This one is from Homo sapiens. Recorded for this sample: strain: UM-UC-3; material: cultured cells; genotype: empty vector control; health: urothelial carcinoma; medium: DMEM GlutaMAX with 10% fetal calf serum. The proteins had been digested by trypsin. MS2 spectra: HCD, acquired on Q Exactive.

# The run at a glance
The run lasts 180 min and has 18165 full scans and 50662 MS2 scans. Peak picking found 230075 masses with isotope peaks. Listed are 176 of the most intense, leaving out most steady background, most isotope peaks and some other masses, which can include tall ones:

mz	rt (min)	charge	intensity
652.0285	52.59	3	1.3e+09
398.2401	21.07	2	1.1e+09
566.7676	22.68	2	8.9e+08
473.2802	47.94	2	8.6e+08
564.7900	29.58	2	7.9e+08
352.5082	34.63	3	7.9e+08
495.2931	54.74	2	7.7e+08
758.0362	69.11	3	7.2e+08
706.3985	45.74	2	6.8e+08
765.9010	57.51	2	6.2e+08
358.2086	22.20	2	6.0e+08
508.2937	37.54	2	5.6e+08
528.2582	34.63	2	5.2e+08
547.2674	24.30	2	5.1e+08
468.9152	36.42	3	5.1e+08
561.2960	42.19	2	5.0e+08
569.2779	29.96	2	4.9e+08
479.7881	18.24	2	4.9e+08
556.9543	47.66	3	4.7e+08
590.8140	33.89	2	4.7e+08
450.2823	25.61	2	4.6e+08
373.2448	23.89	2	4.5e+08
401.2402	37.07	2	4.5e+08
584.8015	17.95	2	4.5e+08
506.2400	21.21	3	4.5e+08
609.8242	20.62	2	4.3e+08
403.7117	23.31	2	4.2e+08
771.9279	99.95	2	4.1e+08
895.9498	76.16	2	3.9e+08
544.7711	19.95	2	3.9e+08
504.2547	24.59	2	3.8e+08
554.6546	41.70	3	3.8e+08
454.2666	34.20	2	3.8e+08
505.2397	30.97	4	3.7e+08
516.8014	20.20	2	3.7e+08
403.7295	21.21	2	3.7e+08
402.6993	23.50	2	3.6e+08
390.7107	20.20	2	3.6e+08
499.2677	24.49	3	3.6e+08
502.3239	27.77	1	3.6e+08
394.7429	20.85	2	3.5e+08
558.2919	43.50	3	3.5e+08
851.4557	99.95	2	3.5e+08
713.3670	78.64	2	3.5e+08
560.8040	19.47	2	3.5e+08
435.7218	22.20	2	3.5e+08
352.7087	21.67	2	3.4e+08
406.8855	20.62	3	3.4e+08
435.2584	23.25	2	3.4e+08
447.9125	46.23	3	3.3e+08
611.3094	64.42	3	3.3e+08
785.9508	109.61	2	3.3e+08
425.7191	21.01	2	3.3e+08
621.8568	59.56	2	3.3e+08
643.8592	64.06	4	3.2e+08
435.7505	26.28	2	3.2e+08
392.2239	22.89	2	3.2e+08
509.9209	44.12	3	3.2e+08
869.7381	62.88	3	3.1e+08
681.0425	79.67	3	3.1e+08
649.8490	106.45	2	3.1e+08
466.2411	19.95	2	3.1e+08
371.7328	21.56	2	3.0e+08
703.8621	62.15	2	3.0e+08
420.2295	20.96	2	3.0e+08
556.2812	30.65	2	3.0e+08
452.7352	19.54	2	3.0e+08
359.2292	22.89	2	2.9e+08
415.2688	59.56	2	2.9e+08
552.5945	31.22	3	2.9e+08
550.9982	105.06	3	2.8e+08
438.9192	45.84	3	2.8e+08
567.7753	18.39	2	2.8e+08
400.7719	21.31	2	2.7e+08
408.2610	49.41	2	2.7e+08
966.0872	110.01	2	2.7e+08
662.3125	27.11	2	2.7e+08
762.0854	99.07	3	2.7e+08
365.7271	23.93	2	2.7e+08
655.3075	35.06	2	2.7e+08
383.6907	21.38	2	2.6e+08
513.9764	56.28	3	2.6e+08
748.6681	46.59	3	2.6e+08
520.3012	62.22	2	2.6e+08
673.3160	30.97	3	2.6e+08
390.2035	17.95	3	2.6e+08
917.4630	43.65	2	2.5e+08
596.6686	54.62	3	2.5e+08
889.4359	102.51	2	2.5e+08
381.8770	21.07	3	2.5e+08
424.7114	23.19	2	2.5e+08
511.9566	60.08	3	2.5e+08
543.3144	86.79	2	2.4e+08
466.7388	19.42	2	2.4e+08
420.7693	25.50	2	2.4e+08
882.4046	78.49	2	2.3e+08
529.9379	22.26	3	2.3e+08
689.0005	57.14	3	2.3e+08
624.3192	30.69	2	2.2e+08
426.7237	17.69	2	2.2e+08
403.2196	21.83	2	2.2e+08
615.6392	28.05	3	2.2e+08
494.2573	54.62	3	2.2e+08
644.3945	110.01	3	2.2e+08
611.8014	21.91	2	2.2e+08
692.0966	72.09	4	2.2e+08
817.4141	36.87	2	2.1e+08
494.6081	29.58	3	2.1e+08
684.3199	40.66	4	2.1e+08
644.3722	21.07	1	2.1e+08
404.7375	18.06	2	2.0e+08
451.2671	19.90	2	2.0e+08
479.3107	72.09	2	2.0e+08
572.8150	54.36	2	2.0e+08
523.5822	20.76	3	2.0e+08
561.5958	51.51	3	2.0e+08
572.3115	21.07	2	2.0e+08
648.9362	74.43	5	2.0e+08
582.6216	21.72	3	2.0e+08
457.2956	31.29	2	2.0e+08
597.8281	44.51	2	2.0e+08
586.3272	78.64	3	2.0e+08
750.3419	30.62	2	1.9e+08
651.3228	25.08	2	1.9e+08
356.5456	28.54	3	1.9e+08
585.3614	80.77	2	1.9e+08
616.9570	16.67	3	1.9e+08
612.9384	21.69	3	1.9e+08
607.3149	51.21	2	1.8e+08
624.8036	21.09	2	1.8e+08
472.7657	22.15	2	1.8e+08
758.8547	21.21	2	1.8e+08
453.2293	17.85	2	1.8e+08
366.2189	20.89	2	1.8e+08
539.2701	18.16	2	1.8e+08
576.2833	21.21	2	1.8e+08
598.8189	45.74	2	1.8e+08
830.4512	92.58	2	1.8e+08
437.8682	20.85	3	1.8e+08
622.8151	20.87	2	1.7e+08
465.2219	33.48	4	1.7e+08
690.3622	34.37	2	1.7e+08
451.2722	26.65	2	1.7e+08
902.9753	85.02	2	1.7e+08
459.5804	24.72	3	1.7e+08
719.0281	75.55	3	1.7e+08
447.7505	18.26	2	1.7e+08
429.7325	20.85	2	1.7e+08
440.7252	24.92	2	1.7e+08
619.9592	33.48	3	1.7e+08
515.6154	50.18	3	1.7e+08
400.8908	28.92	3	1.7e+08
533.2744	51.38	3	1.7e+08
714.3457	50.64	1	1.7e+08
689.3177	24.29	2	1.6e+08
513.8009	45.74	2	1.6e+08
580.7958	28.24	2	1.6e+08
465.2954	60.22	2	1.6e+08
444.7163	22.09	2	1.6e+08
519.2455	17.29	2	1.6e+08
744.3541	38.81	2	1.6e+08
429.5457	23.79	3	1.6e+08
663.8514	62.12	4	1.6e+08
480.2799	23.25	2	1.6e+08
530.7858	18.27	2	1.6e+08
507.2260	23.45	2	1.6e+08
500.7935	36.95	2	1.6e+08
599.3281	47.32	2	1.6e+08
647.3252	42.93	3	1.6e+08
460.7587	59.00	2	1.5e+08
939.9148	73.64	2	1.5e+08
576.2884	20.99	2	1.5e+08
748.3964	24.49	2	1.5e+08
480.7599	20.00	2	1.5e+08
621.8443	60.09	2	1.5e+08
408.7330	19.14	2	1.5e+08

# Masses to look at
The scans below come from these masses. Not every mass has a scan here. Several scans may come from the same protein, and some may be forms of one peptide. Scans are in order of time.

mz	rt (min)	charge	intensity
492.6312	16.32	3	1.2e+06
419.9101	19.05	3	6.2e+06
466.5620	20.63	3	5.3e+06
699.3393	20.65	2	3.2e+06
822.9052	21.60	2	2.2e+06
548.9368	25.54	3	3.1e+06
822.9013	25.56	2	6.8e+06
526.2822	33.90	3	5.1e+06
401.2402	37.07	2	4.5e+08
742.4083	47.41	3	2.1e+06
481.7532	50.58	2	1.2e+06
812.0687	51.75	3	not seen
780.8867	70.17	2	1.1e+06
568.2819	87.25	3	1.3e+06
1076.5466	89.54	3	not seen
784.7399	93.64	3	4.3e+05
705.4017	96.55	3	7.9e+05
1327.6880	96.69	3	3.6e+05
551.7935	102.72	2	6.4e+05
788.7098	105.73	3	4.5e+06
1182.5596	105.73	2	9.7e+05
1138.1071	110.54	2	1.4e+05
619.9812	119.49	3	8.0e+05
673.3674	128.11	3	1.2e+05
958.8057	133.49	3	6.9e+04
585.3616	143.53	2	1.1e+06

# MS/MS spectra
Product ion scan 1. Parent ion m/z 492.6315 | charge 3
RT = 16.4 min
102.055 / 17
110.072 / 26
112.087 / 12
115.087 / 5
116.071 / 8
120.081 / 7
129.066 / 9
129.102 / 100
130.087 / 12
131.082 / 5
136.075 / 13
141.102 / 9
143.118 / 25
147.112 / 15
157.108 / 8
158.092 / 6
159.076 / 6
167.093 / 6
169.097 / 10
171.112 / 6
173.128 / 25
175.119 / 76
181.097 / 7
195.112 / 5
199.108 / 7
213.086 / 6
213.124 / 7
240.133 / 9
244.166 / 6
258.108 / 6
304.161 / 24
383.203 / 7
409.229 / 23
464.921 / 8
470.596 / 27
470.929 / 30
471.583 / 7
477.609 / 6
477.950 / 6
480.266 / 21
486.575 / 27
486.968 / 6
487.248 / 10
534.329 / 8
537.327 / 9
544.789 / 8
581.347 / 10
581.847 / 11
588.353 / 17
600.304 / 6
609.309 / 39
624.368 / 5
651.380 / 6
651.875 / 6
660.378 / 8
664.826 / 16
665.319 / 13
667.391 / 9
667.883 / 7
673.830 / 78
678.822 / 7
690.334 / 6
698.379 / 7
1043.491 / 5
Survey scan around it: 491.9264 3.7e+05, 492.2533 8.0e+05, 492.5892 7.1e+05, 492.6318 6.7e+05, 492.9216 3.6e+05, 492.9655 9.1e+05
Fragment matches: nothing assigned
Proposed peptides: none found

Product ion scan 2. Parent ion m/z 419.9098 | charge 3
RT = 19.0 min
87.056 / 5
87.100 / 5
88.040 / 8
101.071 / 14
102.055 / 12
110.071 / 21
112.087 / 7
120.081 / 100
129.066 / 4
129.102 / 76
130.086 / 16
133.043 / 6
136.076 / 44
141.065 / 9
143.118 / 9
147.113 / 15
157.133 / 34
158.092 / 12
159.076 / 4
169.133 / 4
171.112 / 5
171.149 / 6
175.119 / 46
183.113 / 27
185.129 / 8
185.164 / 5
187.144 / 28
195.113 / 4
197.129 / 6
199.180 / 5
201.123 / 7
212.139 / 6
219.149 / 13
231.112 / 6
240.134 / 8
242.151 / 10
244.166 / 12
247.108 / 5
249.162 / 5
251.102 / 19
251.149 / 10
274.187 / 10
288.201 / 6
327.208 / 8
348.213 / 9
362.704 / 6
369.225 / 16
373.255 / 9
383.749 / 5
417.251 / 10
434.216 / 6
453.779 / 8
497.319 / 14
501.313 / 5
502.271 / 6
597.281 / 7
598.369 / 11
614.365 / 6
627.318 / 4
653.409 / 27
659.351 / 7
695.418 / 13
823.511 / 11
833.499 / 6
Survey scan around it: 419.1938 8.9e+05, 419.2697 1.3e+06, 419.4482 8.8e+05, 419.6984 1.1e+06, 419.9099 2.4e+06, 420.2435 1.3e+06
Fragment matches: [(120.081, "imm(F)"), (175.119, "y1"), (101.071, "imm(Q)"), (695.418, "y6"), (158.092, "y1-17"), (598.369, "y5"), (823.511, "y7"), (274.187, "y2"), (373.255, "y3"), (348.213, "y6^2+"), (112.087, "imm(R-17)"), (501.313, "y4")]
Proposed peptides:
1. (cam)-FVMKPPQVVR	0.60
2. FVM(cam)KPPQVVR	0.10
3. none of these	0.30
From: Eukaryotic translation initiation factor 2 subunit 2 (EIF2S2, P20042), if the peptide is right

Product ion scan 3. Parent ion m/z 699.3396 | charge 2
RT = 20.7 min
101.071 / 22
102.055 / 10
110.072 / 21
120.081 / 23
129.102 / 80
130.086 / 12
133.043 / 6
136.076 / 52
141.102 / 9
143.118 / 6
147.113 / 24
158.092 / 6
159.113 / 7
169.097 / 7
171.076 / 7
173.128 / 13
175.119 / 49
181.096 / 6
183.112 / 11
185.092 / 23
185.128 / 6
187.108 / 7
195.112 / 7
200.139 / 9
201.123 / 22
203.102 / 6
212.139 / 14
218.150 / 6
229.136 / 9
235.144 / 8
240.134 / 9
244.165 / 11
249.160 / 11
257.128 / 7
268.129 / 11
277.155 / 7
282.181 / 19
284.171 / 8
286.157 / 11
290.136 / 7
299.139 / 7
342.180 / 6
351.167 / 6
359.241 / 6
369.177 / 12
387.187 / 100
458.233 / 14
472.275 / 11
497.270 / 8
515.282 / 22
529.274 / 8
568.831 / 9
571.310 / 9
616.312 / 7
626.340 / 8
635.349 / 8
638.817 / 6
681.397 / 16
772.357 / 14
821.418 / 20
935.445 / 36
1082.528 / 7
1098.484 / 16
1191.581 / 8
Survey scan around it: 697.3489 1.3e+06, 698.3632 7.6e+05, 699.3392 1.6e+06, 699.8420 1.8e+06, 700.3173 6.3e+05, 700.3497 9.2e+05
Fragment matches: [(129.102, "y1-18"), (136.076, "imm(Y)"), (147.113, "y1"), (201.123, "b2"), (110.072, "imm(H)"), (282.181, "b3-18"), (1098.484, "y9"), (772.357, "y7"), (458.233, "y4"), (173.128, "a2"), (130.086, "y1-17"), (183.112, "b2-18"), (102.055, "imm(E)"), (529.274, "y5"), (284.171, "y2")]
Proposed peptides:
1. ISVYYNEASSHK	0.99
From: Tubulin beta-3 chain (TUBB3, Q13509)

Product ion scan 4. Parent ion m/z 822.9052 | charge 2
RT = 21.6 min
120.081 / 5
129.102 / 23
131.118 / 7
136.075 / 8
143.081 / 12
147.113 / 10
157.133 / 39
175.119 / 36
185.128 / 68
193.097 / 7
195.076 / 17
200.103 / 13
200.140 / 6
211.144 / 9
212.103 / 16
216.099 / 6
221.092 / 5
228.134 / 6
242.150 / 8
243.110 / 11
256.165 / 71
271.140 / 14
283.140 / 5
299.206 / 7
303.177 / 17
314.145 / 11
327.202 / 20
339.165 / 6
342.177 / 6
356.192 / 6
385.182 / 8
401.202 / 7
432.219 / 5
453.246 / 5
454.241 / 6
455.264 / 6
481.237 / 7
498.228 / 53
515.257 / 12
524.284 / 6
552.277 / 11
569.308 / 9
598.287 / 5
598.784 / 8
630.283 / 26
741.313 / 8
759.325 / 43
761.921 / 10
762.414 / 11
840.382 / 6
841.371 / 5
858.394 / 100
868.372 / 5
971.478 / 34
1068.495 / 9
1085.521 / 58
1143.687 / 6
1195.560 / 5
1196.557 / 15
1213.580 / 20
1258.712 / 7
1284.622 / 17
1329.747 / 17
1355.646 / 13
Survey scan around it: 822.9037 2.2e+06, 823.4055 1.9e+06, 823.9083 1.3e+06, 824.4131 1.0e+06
Fragment matches: nothing assigned
Proposed peptides: no reliable match

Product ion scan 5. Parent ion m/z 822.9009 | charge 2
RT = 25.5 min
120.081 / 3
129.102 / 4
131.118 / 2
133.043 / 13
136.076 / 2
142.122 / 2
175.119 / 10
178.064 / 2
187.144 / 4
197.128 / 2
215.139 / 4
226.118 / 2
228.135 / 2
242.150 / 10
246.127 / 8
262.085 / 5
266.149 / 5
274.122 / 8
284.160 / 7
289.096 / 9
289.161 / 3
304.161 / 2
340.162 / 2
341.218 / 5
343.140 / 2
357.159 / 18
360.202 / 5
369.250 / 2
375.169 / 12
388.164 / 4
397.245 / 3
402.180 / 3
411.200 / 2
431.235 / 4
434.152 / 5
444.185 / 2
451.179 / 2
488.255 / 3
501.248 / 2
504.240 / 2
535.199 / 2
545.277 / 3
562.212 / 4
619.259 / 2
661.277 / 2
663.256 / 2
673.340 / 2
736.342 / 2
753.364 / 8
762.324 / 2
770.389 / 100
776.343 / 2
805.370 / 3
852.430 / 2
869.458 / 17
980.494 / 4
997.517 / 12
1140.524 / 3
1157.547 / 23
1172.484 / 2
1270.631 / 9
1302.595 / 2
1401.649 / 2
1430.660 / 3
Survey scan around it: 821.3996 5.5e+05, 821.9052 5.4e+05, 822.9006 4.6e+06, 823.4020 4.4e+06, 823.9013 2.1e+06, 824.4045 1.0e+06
Fragment matches: [(770.389, "y7"), (1157.547, "y10"), (357.159, "b3-18"), (869.458, "y8"), (133.043, "imm(C(cam))"), (997.517, "y9"), (375.169, "b3"), (175.119, "y1"), (1270.631, "y11"), (289.096, "internal C(cam)Q"), (753.364, "y7-17"), (274.122, "internal C(cam)L"), (246.127, "internal C(cam)L-28"), (262.085, "internal TC(cam)"), (434.152, "internal C(cam)LC(cam)"), (360.202, "y3"), (388.164, "internal C(cam)QV"), (980.494, "y9-17"), (562.212, "internal C(cam)LC(cam)Q"), (187.144, "a2"), (431.235, "y4"), (215.139, "b2"), (402.180, "internal LC(cam)Q"), (545.277, "y5"), (1430.660, "y12"), (289.161, "y2"), (488.255, "b4"), (1140.524, "y10-17"), (197.128, "b2-18"), (501.248, "internal LC(cam)QV"), (340.162, "internal PQN"), (535.199, "internal TC(cam)LC(cam)"), (776.343, "b6"), (673.340, "y6"), (226.118, "internal PQ"), (411.200, "internal PQNA"), (852.430, "y8-17"), (228.135, "internal QV")]
Proposed peptides:
1. ITC(cam)LC(cam)QVPQNAANR	0.99
From: Alanine--tRNA ligase, cytoplasmic (AARS1, P49588)

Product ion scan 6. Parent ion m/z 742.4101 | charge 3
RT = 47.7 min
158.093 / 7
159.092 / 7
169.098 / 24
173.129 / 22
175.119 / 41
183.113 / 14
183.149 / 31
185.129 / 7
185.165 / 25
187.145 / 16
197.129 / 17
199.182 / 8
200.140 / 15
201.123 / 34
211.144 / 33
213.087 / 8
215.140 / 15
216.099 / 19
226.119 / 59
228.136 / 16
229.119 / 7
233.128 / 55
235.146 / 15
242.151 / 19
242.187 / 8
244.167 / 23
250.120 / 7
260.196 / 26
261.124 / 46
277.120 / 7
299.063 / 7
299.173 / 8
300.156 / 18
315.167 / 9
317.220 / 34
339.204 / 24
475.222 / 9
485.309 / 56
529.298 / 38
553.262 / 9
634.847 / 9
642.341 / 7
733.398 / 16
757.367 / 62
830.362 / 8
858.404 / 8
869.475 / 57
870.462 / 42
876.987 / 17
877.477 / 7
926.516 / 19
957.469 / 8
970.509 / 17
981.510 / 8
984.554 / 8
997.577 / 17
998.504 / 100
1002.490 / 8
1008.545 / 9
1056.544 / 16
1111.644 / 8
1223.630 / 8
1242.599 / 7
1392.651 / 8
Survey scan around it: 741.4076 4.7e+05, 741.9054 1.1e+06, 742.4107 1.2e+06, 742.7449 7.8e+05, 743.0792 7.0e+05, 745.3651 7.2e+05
Fragment matches: [(869.475, "y8"), (529.298, "y5"), (317.220, "y3"), (211.144, "b2"), (183.149, "a2"), (260.196, "y2"), (926.516, "y17^2+"), (997.577, "y9"), (876.987, "y16^2+"), (475.222, "internal PYVD"), (553.262, "internal PDKPN(deam)"), (299.173, "internal GQL"), (242.187, "y2-18"), (1002.490, "b9")]
Proposed peptides:
1. IPYVDTQGQLIKPDKPN(deam)GIK	0.90
From: UDP-N-acetylhexosamine pyrophosphorylase (UAP1, Q16222)

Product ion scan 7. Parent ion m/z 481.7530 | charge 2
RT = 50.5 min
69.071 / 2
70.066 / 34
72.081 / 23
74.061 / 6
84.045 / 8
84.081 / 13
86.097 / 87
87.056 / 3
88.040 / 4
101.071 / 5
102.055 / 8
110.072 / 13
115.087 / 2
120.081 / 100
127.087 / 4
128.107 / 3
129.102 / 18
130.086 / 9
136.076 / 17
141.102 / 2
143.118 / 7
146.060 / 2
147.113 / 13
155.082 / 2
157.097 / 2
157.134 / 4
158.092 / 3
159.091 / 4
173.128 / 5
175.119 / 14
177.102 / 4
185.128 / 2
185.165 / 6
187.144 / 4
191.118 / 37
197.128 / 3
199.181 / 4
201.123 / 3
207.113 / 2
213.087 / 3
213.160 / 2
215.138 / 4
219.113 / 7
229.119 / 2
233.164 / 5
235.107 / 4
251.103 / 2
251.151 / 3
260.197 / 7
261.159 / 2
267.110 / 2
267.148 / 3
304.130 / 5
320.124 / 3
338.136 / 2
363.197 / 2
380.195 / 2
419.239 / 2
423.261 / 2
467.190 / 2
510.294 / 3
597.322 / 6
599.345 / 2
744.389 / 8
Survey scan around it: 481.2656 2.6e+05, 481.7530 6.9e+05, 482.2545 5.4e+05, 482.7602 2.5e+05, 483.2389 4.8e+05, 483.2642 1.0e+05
Fragment matches: [(120.081, "imm(F)"), (86.097, "imm(L/I)"), (191.118, "a2"), (129.102, "y1-18"), (136.076, "imm(Y)"), (147.113, "y1"), (84.081, "imm(K-17)"), (130.086, "y1-17"), (744.389, "y6"), (219.113, "b2"), (260.197, "y2"), (597.322, "y5"), (235.107, "internal FS"), (320.124, "internal SSY-18"), (510.294, "y4"), (207.113, "internal FS-28"), (251.103, "internal SY"), (423.261, "y3"), (338.136, "internal SSY")]
Proposed peptides:
1. AFFSSYLK	0.99
From: Sulfhydryl oxidase 2 (QSOX2, Q6ZRP7)

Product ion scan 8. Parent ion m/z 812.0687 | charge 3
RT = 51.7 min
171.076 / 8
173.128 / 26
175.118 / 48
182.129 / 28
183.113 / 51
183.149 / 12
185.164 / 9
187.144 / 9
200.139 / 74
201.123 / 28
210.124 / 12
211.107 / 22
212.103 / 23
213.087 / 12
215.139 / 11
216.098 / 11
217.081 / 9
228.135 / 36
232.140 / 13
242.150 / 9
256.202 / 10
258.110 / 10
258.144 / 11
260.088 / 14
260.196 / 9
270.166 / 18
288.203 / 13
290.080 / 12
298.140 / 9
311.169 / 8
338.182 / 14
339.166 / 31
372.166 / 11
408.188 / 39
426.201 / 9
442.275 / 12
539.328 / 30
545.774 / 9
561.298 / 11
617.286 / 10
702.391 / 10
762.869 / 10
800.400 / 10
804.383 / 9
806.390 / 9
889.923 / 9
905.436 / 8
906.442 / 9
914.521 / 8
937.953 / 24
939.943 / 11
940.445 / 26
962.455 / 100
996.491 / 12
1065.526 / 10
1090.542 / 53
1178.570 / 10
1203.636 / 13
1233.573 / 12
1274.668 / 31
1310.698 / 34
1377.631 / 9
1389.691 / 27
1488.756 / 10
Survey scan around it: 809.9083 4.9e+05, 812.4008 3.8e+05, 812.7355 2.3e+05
Fragment matches: [(962.455, "y8"), (200.139, "a2"), (1090.542, "y9"), (183.113, "internal SL-18"), (175.118, "y1"), (228.135, "b2"), (1274.668, "y11"), (339.166, "b3-17"), (201.123, "internal SL"), (1389.691, "y12"), (173.128, "internal SL-28"), (211.107, "b2-17"), (338.182, "b3-18"), (1203.636, "y10"), (210.124, "b2-18"), (290.080, "internal C(cam)E"), (996.491, "y17^2+"), (939.943, "y16^2+"), (216.098, "internal QS"), (561.298, "y4"), (215.139, "internal LT"), (1488.756, "y13"), (800.400, "y14-18^2+"), (906.442, "y7 13C"), (804.383, "y6"), (217.081, "internal ES"), (187.144, "internal LT-28"), (545.774, "y9^2+"), (426.201, "b4-17"), (806.390, "precursor-17^3+"), (905.436, "y7")]
Proposed peptides:
1. QVQSLTC(cam)EVDALKGTNESLE(cam)R	0.70
2. none of these	0.30
From: Vimentin (VIM, P08670), if the peptide is right

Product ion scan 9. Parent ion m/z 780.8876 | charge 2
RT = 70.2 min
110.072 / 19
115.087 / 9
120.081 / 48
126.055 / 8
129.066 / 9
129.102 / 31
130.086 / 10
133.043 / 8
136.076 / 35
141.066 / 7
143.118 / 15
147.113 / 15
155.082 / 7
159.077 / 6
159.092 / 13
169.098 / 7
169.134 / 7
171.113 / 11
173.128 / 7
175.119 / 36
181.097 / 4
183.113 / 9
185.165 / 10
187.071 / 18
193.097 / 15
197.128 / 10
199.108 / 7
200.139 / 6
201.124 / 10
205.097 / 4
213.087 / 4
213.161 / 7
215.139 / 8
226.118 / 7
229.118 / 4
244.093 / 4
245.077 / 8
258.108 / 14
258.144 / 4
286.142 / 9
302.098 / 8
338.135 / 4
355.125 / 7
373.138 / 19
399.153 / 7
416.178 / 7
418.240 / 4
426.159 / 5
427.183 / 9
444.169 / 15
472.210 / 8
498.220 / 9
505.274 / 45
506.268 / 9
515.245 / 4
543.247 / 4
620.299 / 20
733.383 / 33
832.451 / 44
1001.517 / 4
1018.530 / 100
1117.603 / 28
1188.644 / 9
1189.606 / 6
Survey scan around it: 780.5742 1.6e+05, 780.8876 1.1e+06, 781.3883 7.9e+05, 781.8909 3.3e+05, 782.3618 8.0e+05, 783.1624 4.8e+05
Fragment matches: [(1018.530, "y9"), (505.274, "y5"), (832.451, "y8"), (175.119, "y1"), (733.383, "y7"), (1117.603, "y10"), (620.299, "y6"), (373.138, "b4"), (187.071, "internal GE"), (444.169, "b5"), (143.118, "internal AV-28"), (258.108, "b3"), (159.092, "imm(W)"), (171.113, "internal AV"), (185.165, "internal VL-28"), (201.124, "internal LD-28"), (129.066, "b2"), (286.142, "internal DAV"), (1188.644, "y11"), (245.077, "internal ED"), (302.098, "internal GED"), (416.178, "a5"), (355.125, "b4-18"), (213.161, "internal VL"), (159.077, "internal GE-28"), (426.159, "b5-18"), (543.247, "b6"), (229.118, "internal LD"), (418.240, "y4"), (515.245, "a6"), (1001.517, "y9-17")]
Proposed peptides:
1. AGEDAVWVLDSGSVR	0.99
From: Sulfhydryl oxidase 2 (QSOX2, Q6ZRP7)

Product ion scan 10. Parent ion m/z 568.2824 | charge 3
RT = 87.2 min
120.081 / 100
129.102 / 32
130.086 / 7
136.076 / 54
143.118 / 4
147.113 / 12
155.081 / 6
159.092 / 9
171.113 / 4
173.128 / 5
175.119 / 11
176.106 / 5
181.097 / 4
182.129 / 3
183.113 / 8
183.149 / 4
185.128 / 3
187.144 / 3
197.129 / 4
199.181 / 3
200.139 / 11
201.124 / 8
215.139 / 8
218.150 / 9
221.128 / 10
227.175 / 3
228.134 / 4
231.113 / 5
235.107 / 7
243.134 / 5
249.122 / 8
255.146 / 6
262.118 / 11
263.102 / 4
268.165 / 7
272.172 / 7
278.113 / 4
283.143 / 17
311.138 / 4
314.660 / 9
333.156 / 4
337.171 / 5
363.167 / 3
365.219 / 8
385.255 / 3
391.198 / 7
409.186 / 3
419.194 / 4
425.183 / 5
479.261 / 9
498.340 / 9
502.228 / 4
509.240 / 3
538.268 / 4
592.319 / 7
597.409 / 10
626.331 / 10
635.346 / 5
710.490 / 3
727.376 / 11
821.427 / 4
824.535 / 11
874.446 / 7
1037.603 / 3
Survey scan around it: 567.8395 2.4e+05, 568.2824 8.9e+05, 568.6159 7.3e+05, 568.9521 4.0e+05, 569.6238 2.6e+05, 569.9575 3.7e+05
Fragment matches: [(120.081, "imm(F)"), (136.076, "imm(Y)"), (129.102, "y1-18"), (283.143, "internal FY-28"), (147.113, "y1"), (727.376, "y6"), (262.118, "internal FN"), (200.139, "y2-18"), (221.128, "internal FT-28"), (626.331, "y5"), (218.150, "y2"), (479.261, "y4"), (249.122, "internal FT"), (183.113, "y3^2+"), (201.124, "y2-17"), (365.219, "y3"), (235.107, "internal DF-28"), (874.446, "y7"), (130.086, "y1-17"), (391.198, "b3"), (231.113, "internal FT-18"), (311.138, "internal FY"), (333.156, "internal NFA"), (538.268, "b4"), (263.102, "internal DF"), (409.186, "internal FNF"), (363.167, "internal TFN")]
Proposed peptides:
1. FKDFYQFTFNFAK	0.99
From: DCN1-like protein 1 (DCUN1D1, Q96GG9)

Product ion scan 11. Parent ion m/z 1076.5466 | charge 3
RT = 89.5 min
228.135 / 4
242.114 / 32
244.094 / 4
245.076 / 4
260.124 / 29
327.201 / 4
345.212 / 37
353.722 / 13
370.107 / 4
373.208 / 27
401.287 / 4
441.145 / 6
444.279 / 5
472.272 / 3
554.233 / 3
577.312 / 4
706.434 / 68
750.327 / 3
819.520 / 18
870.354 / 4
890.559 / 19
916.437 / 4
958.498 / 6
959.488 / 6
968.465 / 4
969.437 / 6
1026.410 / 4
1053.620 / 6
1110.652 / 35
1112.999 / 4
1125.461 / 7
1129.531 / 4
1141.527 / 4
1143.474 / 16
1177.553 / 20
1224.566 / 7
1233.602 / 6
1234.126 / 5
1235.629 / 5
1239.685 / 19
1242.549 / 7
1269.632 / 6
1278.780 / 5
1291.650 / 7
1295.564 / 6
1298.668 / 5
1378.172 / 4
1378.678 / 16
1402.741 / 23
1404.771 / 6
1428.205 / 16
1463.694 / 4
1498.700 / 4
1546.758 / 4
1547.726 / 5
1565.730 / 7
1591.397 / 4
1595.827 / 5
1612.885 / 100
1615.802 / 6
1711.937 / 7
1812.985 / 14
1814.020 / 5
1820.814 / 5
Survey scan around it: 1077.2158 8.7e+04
Fragment matches: [(1612.885, "y14"), (706.434, "y6"), (345.212, "y6-17^2+"), (1110.652, "y10"), (242.114, "b3-18"), (260.124, "b3"), (373.208, "b4"), (1402.741, "y12"), (1239.685, "y11"), (890.559, "y8"), (819.520, "y7"), (1378.678, "b26^2+"), (353.722, "y6^2+"), (1711.937, "y15"), (1053.620, "y9"), (444.279, "a5"), (401.287, "y3"), (750.327, "b7"), (472.272, "b5")]
Proposed peptides:
1. TTGIVM(diox)DSGDGVTHIVPIYEGYALPHAILR	0.85
2. none of these	0.15
From: Beta-actin-like protein 2 (ACTBL2, Q562R1)

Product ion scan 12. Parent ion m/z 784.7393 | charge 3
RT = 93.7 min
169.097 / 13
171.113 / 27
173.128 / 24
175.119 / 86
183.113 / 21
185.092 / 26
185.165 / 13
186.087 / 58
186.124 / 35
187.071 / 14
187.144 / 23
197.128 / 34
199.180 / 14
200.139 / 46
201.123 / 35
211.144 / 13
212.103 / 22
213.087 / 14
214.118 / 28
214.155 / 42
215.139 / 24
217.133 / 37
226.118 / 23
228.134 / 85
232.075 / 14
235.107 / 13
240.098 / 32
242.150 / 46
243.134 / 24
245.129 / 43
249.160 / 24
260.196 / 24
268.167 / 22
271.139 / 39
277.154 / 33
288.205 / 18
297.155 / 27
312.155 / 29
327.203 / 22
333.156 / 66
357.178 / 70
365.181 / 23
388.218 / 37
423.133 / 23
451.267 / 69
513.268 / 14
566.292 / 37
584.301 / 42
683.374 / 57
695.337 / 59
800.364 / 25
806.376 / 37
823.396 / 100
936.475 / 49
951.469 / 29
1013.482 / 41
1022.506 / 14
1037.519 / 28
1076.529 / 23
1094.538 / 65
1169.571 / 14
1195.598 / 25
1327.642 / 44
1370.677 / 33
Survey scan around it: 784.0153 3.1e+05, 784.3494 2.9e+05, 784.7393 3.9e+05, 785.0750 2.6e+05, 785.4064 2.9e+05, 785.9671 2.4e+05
Fragment matches: [(228.134, "b2"), (357.178, "b3"), (1094.538, "b19-18^2+"), (683.374, "b6"), (200.139, "a2"), (584.301, "b5"), (1013.482, "y8"), (566.292, "b5-18"), (1370.677, "y11"), (171.113, "b1"), (800.364, "y6"), (260.196, "y2"), (327.203, "internal INV")]
Proposed peptides:
1. (cam)-LGEINVIGEPFLNVNC(cam)EHIK	0.40
2. none of these	0.60
From: DNA replication licensing factor MCM4 (MCM4, P33991), if the peptide is right

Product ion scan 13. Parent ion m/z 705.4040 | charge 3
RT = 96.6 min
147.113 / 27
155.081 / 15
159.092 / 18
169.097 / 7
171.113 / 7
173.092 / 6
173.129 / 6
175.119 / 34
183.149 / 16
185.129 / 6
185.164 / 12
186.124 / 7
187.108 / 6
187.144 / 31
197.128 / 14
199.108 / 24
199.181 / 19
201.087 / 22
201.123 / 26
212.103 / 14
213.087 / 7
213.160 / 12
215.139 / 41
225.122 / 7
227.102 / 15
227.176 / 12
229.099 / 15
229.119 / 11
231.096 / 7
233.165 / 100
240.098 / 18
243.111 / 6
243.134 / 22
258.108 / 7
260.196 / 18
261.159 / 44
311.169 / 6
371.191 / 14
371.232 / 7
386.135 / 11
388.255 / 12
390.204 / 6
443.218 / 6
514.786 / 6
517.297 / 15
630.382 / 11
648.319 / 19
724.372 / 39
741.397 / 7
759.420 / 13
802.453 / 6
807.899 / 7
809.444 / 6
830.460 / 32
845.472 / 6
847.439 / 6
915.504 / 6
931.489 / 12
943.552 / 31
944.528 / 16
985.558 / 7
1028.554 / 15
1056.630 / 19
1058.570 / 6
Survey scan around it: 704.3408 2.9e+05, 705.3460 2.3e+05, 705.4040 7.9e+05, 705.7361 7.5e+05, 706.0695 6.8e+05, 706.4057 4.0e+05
Fragment matches: nothing assigned
Proposed peptides: no peptide assigned

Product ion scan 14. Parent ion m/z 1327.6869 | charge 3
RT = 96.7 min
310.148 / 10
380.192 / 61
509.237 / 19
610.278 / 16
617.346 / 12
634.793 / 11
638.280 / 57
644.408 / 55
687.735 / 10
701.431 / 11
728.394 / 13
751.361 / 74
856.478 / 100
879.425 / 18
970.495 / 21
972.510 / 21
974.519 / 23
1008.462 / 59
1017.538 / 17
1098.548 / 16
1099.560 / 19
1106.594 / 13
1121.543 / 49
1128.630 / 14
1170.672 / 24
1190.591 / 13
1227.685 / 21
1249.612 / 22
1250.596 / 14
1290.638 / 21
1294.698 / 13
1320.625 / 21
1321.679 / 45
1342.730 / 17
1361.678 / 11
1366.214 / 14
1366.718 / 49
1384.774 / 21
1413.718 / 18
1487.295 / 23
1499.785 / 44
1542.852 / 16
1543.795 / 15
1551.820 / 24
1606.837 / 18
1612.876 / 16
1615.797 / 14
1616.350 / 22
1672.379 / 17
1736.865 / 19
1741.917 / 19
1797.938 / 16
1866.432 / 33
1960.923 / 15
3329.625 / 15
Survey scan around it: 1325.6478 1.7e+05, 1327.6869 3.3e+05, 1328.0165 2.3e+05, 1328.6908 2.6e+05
Fragment matches: nothing assigned
Proposed peptides: no peptide assigned

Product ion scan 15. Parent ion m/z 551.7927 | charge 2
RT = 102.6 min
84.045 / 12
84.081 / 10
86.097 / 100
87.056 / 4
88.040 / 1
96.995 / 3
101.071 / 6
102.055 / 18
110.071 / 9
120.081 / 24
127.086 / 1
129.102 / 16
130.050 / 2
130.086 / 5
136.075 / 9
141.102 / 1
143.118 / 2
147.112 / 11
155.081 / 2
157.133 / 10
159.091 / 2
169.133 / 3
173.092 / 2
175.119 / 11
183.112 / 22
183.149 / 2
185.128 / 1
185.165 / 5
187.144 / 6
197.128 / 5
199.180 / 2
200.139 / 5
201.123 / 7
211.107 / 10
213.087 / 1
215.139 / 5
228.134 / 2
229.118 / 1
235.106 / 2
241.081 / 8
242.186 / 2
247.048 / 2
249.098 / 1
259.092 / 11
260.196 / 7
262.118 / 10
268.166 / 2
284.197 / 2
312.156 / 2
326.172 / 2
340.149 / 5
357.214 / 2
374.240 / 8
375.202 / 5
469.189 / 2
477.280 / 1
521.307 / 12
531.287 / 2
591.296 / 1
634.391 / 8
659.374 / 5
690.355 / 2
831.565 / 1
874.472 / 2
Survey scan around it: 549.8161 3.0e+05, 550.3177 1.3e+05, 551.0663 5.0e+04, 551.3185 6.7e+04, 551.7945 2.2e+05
Fragment matches: [(86.097, "imm(L/I)"), (120.081, "imm(F)"), (183.112, "a2"), (102.055, "imm(E)"), (129.102, "y1-18"), (84.045, "a1"), (521.307, "y4"), (147.112, "y1"), (259.092, "internal EE"), (211.107, "b2"), (84.081, "imm(K-17)"), (262.118, "internal FN"), (634.391, "y5"), (241.081, "internal EE-18"), (374.240, "y3"), (260.196, "y2"), (201.123, "internal VE-28"), (101.071, "imm(Q)"), (130.086, "y1-17"), (340.149, "b3"), (200.139, "internal NL-28"), (375.202, "internal IFN"), (87.056, "imm(N)"), (228.134, "internal NL"), (312.156, "a3"), (874.472, "y7-18"), (469.189, "b4"), (242.186, "y2-18"), (357.214, "y3-17"), (229.118, "internal VE")]
Proposed peptides:
1. (pyro)-QVEEIFNLK	0.99
From: General transcription factor II-I (GTF2I, P78347)

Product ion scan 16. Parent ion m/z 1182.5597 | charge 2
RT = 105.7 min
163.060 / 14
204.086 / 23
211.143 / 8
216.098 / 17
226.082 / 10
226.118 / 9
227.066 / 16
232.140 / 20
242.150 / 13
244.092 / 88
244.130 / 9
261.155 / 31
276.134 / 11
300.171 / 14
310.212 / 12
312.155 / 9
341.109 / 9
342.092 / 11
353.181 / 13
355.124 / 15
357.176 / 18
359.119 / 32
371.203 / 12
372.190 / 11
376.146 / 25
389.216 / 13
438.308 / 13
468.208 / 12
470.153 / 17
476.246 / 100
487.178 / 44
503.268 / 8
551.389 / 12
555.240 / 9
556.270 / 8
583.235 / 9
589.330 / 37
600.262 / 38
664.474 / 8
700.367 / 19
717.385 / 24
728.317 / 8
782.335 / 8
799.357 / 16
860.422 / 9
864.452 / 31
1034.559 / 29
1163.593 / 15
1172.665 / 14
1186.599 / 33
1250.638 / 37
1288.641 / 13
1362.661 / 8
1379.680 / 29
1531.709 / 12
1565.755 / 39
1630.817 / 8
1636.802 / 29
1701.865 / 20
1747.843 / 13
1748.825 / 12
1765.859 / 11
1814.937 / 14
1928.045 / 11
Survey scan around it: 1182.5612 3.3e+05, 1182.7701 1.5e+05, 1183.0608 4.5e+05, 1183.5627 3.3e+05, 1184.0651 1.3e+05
Fragment matches: [(476.246, "y4"), (244.092, "b2"), (487.178, "b4"), (1565.755, "y13"), (600.262, "b5"), (589.330, "y5"), (1250.638, "y11"), (359.119, "b3"), (864.452, "y7"), (261.155, "y2"), (1379.680, "y12"), (1034.559, "y9"), (1636.802, "y14"), (717.385, "y6"), (700.367, "y6-17"), (357.176, "internal DQL"), (216.098, "a2"), (470.153, "b4-17"), (799.357, "b7"), (227.066, "b2-17"), (242.150, "internal QL"), (389.216, "y3"), (371.203, "y3-18"), (372.190, "y3-17"), (342.092, "b3-17"), (276.134, "internal FQ"), (226.082, "b2-18"), (583.235, "b5-17"), (341.109, "b3-18"), (244.130, "y2-17"), (782.335, "b7-17"), (1362.661, "y12-17"), (728.317, "b6")]
Proposed peptides:
1. DQDQLQAWESEGLFQISQNK	0.99
From: UDP-N-acetylhexosamine pyrophosphorylase (UAP1, Q16222)
Probable second peptide in the scan: KPLVIIAEDVDGEALSTLVLNR (2+, m/z 1183.17): b4 438.308, b5 551.389, b6 664.474, y11 1172.665, y15 1630.817, y16 1701.865, y17 1814.937

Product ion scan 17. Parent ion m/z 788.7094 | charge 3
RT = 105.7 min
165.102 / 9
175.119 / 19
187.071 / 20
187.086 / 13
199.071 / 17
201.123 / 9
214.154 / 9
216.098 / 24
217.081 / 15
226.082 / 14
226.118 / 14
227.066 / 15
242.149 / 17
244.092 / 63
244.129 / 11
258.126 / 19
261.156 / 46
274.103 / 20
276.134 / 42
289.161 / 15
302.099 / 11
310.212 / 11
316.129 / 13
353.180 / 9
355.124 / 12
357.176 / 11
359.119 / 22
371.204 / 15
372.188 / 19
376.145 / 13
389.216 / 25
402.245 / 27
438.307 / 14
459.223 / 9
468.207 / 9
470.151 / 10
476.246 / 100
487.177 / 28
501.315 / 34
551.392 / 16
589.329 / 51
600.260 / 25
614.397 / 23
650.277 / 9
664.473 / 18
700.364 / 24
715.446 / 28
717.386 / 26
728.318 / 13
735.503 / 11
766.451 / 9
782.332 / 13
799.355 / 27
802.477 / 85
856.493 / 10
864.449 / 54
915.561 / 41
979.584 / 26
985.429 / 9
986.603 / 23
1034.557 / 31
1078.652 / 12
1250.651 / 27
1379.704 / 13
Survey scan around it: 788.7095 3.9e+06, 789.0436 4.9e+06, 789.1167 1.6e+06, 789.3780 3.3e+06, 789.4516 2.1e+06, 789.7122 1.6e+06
The same neutral mass as scan 16, in a different charge state and at about the same time. Shared peaks include that scan's b7, y2, y3, y4, y5, y6, y7 and y9.
Fragment matches: [(476.246, "y4"), (244.092, "b2"), (864.449, "y7"), (589.329, "y5"), (261.156, "y2"), (276.134, "internal FQ"), (1034.557, "y9"), (487.177, "b4"), (799.355, "b7"), (717.386, "y6"), (600.260, "b5"), (389.216, "y3"), (700.364, "y6-17"), (216.098, "a2"), (359.119, "b3"), (274.103, "internal SEG"), (187.071, "internal EG"), (372.188, "y3-17"), (242.149, "internal QL"), (199.071, "internal ES-18"), (227.066, "b2-17"), (371.204, "y3-18"), (217.081, "internal ES"), (226.082, "b2-18"), (316.129, "internal WE"), (728.318, "b6"), (782.332, "b7-17"), (357.176, "internal DQL"), (244.129, "y2-17"), (470.151, "b4-17"), (459.223, "y4-17"), (201.123, "internal IS"), (985.429, "b8"), (214.154, "internal QL-28")]
Proposed peptides:
1. DQDQLQAWESEGLFQISQNK	0.99
From: UDP-N-acetylhexosamine pyrophosphorylase (UAP1, Q16222)

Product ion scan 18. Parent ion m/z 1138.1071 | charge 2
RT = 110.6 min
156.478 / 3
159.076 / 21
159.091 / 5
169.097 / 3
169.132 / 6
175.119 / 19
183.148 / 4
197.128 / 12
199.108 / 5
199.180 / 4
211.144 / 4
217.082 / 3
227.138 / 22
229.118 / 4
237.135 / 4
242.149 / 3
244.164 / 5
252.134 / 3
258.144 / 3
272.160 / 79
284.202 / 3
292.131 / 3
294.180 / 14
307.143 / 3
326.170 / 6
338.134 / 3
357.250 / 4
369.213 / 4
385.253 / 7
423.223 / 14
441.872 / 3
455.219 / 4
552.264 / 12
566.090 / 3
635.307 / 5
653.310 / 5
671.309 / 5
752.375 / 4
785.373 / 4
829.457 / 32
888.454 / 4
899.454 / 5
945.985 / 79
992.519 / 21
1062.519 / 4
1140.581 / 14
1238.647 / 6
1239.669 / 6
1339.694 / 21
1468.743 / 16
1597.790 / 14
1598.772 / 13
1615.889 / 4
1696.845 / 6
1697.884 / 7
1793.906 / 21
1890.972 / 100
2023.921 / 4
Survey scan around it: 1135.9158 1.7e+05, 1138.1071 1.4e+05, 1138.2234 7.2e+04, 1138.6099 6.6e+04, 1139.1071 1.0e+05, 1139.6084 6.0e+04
Fragment matches: [(1890.972, "b17"), (945.985, "y16^2+"), (272.160, "b3"), (829.457, "y7"), (992.519, "y8"), (159.076, "b2"), (1793.906, "y15"), (1339.694, "y11"), (175.119, "y1"), (1468.743, "y12"), (294.180, "internal PPV"), (423.223, "internal PPVE"), (1597.790, "y13"), (197.128, "internal PV"), (552.264, "internal PPVEE"), (385.253, "y3"), (169.132, "internal PV-28"), (1238.647, "y10"), (1696.845, "y14"), (326.170, "internal PVE"), (244.164, "a3"), (653.310, "internal PPVEET"), (888.454, "y15-18^2+"), (211.144, "internal IP"), (183.148, "internal IP-28"), (229.118, "internal VE")]
Proposed peptides:
1. SALIPPVEETVFYPSPYPIR	0.99
From: Presenilin-associated rhomboid-like protein, mitochondrial (PARL, Q9H300)

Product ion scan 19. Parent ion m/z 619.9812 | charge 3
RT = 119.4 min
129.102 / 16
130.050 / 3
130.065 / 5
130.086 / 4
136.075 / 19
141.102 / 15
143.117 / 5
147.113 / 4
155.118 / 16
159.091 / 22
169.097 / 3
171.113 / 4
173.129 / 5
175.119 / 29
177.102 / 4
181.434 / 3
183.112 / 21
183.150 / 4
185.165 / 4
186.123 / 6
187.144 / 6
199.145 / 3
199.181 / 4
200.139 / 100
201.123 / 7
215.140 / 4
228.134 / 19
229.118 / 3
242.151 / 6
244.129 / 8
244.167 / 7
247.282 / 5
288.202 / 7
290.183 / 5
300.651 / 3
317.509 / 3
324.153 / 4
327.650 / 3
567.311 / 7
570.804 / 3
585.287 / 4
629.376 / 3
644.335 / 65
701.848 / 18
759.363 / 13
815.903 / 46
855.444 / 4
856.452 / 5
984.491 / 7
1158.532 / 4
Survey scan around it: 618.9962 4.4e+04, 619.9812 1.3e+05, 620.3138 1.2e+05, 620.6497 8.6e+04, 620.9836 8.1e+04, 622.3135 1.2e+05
Fragment matches: [(200.139, "a2"), (644.335, "y9^2+"), (815.903, "y12^2+"), (175.119, "y1"), (159.091, "imm(W)"), (136.075, "imm(Y)"), (228.134, "b2"), (701.848, "y10^2+"), (759.363, "y11^2+"), (984.491, "y7"), (201.123, "internal LD-28"), (288.202, "y2"), (856.452, "y6 13C"), (855.444, "y6"), (229.118, "internal LD"), (570.804, "y8^2+")]
Proposed peptides:
1. NILDDFREAYFWLR	0.99
From: Dolichyl-diphosphooligosaccharide--protein glycosyltransferase subunit STT3B (STT3B, Q8TCJ2)

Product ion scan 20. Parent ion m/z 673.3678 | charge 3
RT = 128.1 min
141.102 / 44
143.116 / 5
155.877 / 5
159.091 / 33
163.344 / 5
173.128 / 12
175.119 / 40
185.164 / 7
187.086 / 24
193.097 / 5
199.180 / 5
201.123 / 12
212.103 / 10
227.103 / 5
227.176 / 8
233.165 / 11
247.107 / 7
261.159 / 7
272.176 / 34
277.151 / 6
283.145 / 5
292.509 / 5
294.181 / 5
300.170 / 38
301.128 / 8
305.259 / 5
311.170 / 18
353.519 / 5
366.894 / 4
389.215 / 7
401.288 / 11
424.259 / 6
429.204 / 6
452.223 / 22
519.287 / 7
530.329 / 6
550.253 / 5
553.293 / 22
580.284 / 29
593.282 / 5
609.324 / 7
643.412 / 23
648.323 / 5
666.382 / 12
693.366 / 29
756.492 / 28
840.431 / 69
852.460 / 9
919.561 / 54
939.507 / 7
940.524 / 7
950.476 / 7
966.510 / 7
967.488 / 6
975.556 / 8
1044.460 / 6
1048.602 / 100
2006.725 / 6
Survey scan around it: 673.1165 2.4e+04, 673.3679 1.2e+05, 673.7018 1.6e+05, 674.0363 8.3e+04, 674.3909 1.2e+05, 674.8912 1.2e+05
Fragment matches: [(840.431, "y6"), (175.119, "y1"), (159.091, "imm(W)"), (693.366, "y5"), (580.284, "y4"), (553.293, "b5"), (452.223, "y3"), (311.170, "b3"), (666.382, "b6"), (212.103, "b2"), (852.460, "b7"), (389.215, "internal FIQ"), (939.507, "y7"), (966.510, "b8"), (424.259, "b4")]
Proposed peptides:
1. PNVLEIWNLVFIQYNR	0.99
From: Alanine--tRNA ligase, cytoplasmic (AARS1, P49588)

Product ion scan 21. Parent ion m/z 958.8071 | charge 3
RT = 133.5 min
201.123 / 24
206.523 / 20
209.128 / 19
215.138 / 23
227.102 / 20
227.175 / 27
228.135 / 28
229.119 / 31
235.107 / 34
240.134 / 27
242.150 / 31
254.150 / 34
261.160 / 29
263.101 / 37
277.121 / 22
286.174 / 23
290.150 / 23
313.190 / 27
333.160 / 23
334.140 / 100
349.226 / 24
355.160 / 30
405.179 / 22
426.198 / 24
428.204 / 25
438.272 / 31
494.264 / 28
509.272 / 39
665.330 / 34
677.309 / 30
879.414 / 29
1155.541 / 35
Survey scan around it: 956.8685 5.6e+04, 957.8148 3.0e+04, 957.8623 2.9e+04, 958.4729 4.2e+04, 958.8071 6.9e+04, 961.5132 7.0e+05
Fragment matches: [(334.140, "b3"), (263.101, "b2"), (1155.541, "y9"), (235.107, "a2"), (665.330, "b6"), (355.160, "internal PEQ"), (879.414, "y7"), (494.264, "y4"), (313.190, "internal QAL"), (426.198, "internal PEQA"), (290.150, "internal FAA"), (405.179, "b4")]
Proposed peptides:
1. DFAAFLLPEQALAC(cam)GLFEEQQAFEK via the M+2 peak	0.90
From: GON-4-like protein (GON4L, Q3T8J9)

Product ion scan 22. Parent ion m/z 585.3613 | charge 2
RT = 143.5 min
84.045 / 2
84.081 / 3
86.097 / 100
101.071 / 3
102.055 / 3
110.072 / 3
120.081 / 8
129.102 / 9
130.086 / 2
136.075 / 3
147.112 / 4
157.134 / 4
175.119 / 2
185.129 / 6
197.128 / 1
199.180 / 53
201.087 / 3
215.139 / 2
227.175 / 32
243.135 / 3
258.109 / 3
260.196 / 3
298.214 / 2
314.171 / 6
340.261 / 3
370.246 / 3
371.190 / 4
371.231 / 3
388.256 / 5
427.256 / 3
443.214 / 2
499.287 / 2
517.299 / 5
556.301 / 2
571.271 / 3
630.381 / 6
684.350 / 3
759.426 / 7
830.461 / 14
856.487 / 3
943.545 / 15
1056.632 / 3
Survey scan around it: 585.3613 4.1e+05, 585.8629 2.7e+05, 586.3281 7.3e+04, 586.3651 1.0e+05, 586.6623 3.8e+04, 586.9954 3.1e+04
Fragment matches: [(86.097, "imm(L/I)"), (199.180, "a2"), (227.175, "b2"), (943.545, "y8"), (830.461, "y7"), (129.102, "y1-18"), (759.426, "y6"), (630.381, "y5"), (185.129, "internal LA"), (314.171, "internal LAE"), (388.256, "y3"), (517.299, "y4"), (157.134, "internal LA-28"), (371.190, "internal LEQ"), (147.112, "y1"), (371.231, "y3-17"), (84.081, "imm(K-17)"), (201.087, "internal AE"), (260.196, "y2"), (370.246, "y3-18"), (1056.632, "y9"), (101.071, "imm(Q)"), (243.135, "internal EL"), (427.256, "internal LLAE"), (258.109, "internal EQ"), (340.261, "b3"), (102.055, "imm(E)"), (130.086, "y1-17"), (215.139, "internal EL-28"), (84.045, "imm(E-18)"), (443.214, "internal AELE"), (298.214, "internal LLA"), (499.287, "y4-18")]
Proposed peptides:
1. ILLAELEQLK	0.99
From: Vimentin (VIM, P08670)

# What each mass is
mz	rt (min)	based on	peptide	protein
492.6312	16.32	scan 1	no label	-
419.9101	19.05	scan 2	(cam)-FVMKPPQVVR (uncertain)	EIF2S2, if the peptide is right
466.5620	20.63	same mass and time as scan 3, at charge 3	ISVYYNEASSHK	TUBB3
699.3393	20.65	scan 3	ISVYYNEASSHK	TUBB3
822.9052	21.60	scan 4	no label	-
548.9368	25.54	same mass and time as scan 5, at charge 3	ITC(cam)LC(cam)QVPQNAANR	AARS1
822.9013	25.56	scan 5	ITC(cam)LC(cam)QVPQNAANR	AARS1
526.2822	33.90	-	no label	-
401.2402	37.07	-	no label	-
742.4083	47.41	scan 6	IPYVDTQGQLIKPDKPN(deam)GIK	UAP1
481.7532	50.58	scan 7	AFFSSYLK	QSOX2
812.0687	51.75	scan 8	QVQSLTC(cam)EVDALKGTNESLE(cam)R (uncertain)	VIM, if the peptide is right
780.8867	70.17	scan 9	AGEDAVWVLDSGSVR	QSOX2
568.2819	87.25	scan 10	FKDFYQFTFNFAK	DCUN1D1
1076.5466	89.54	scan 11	TTGIVM(diox)DSGDGVTHIVPIYEGYALPHAILR	ACTBL2
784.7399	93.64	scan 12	(cam)-LGEINVIGEPFLNVNC(cam)EHIK (only a guess)	MCM4, if the peptide is right
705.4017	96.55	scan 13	no label	-
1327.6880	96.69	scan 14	no label	-
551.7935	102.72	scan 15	(pyro)-QVEEIFNLK	GTF2I
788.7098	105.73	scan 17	DQDQLQAWESEGLFQISQNK	UAP1
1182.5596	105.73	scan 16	DQDQLQAWESEGLFQISQNK	UAP1
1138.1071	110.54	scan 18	SALIPPVEETVFYPSPYPIR	PARL
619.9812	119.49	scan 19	NILDDFREAYFWLR	STT3B
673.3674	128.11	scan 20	PNVLEIWNLVFIQYNR	AARS1
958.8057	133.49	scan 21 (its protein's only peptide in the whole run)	DFAAFLLPEQALAC(cam)GLFEEQQAFEK via the M+2 peak	GON4L (rests on one peptide)
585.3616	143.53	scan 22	ILLAELEQLK	VIM

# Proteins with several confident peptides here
- Scans 5 and 20: 2 peptides of Alanine--tRNA ligase, cytoplasmic (AARS1, P49588). These scans cover residues 209-224 and 899-912 of its 968 residues.
- Scans 6, 16 and 17: 2 peptides of UDP-N-acetylhexosamine pyrophosphorylase (UAP1, Q16222). These scans cover residues 83-102 and 358-377 of its 522 residues.
- Scans 7 and 9: 2 peptides of Sulfhydryl oxidase 2 (QSOX2, Q6ZRP7). These scans cover residues 58-72 and 280-287 of its 698 residues.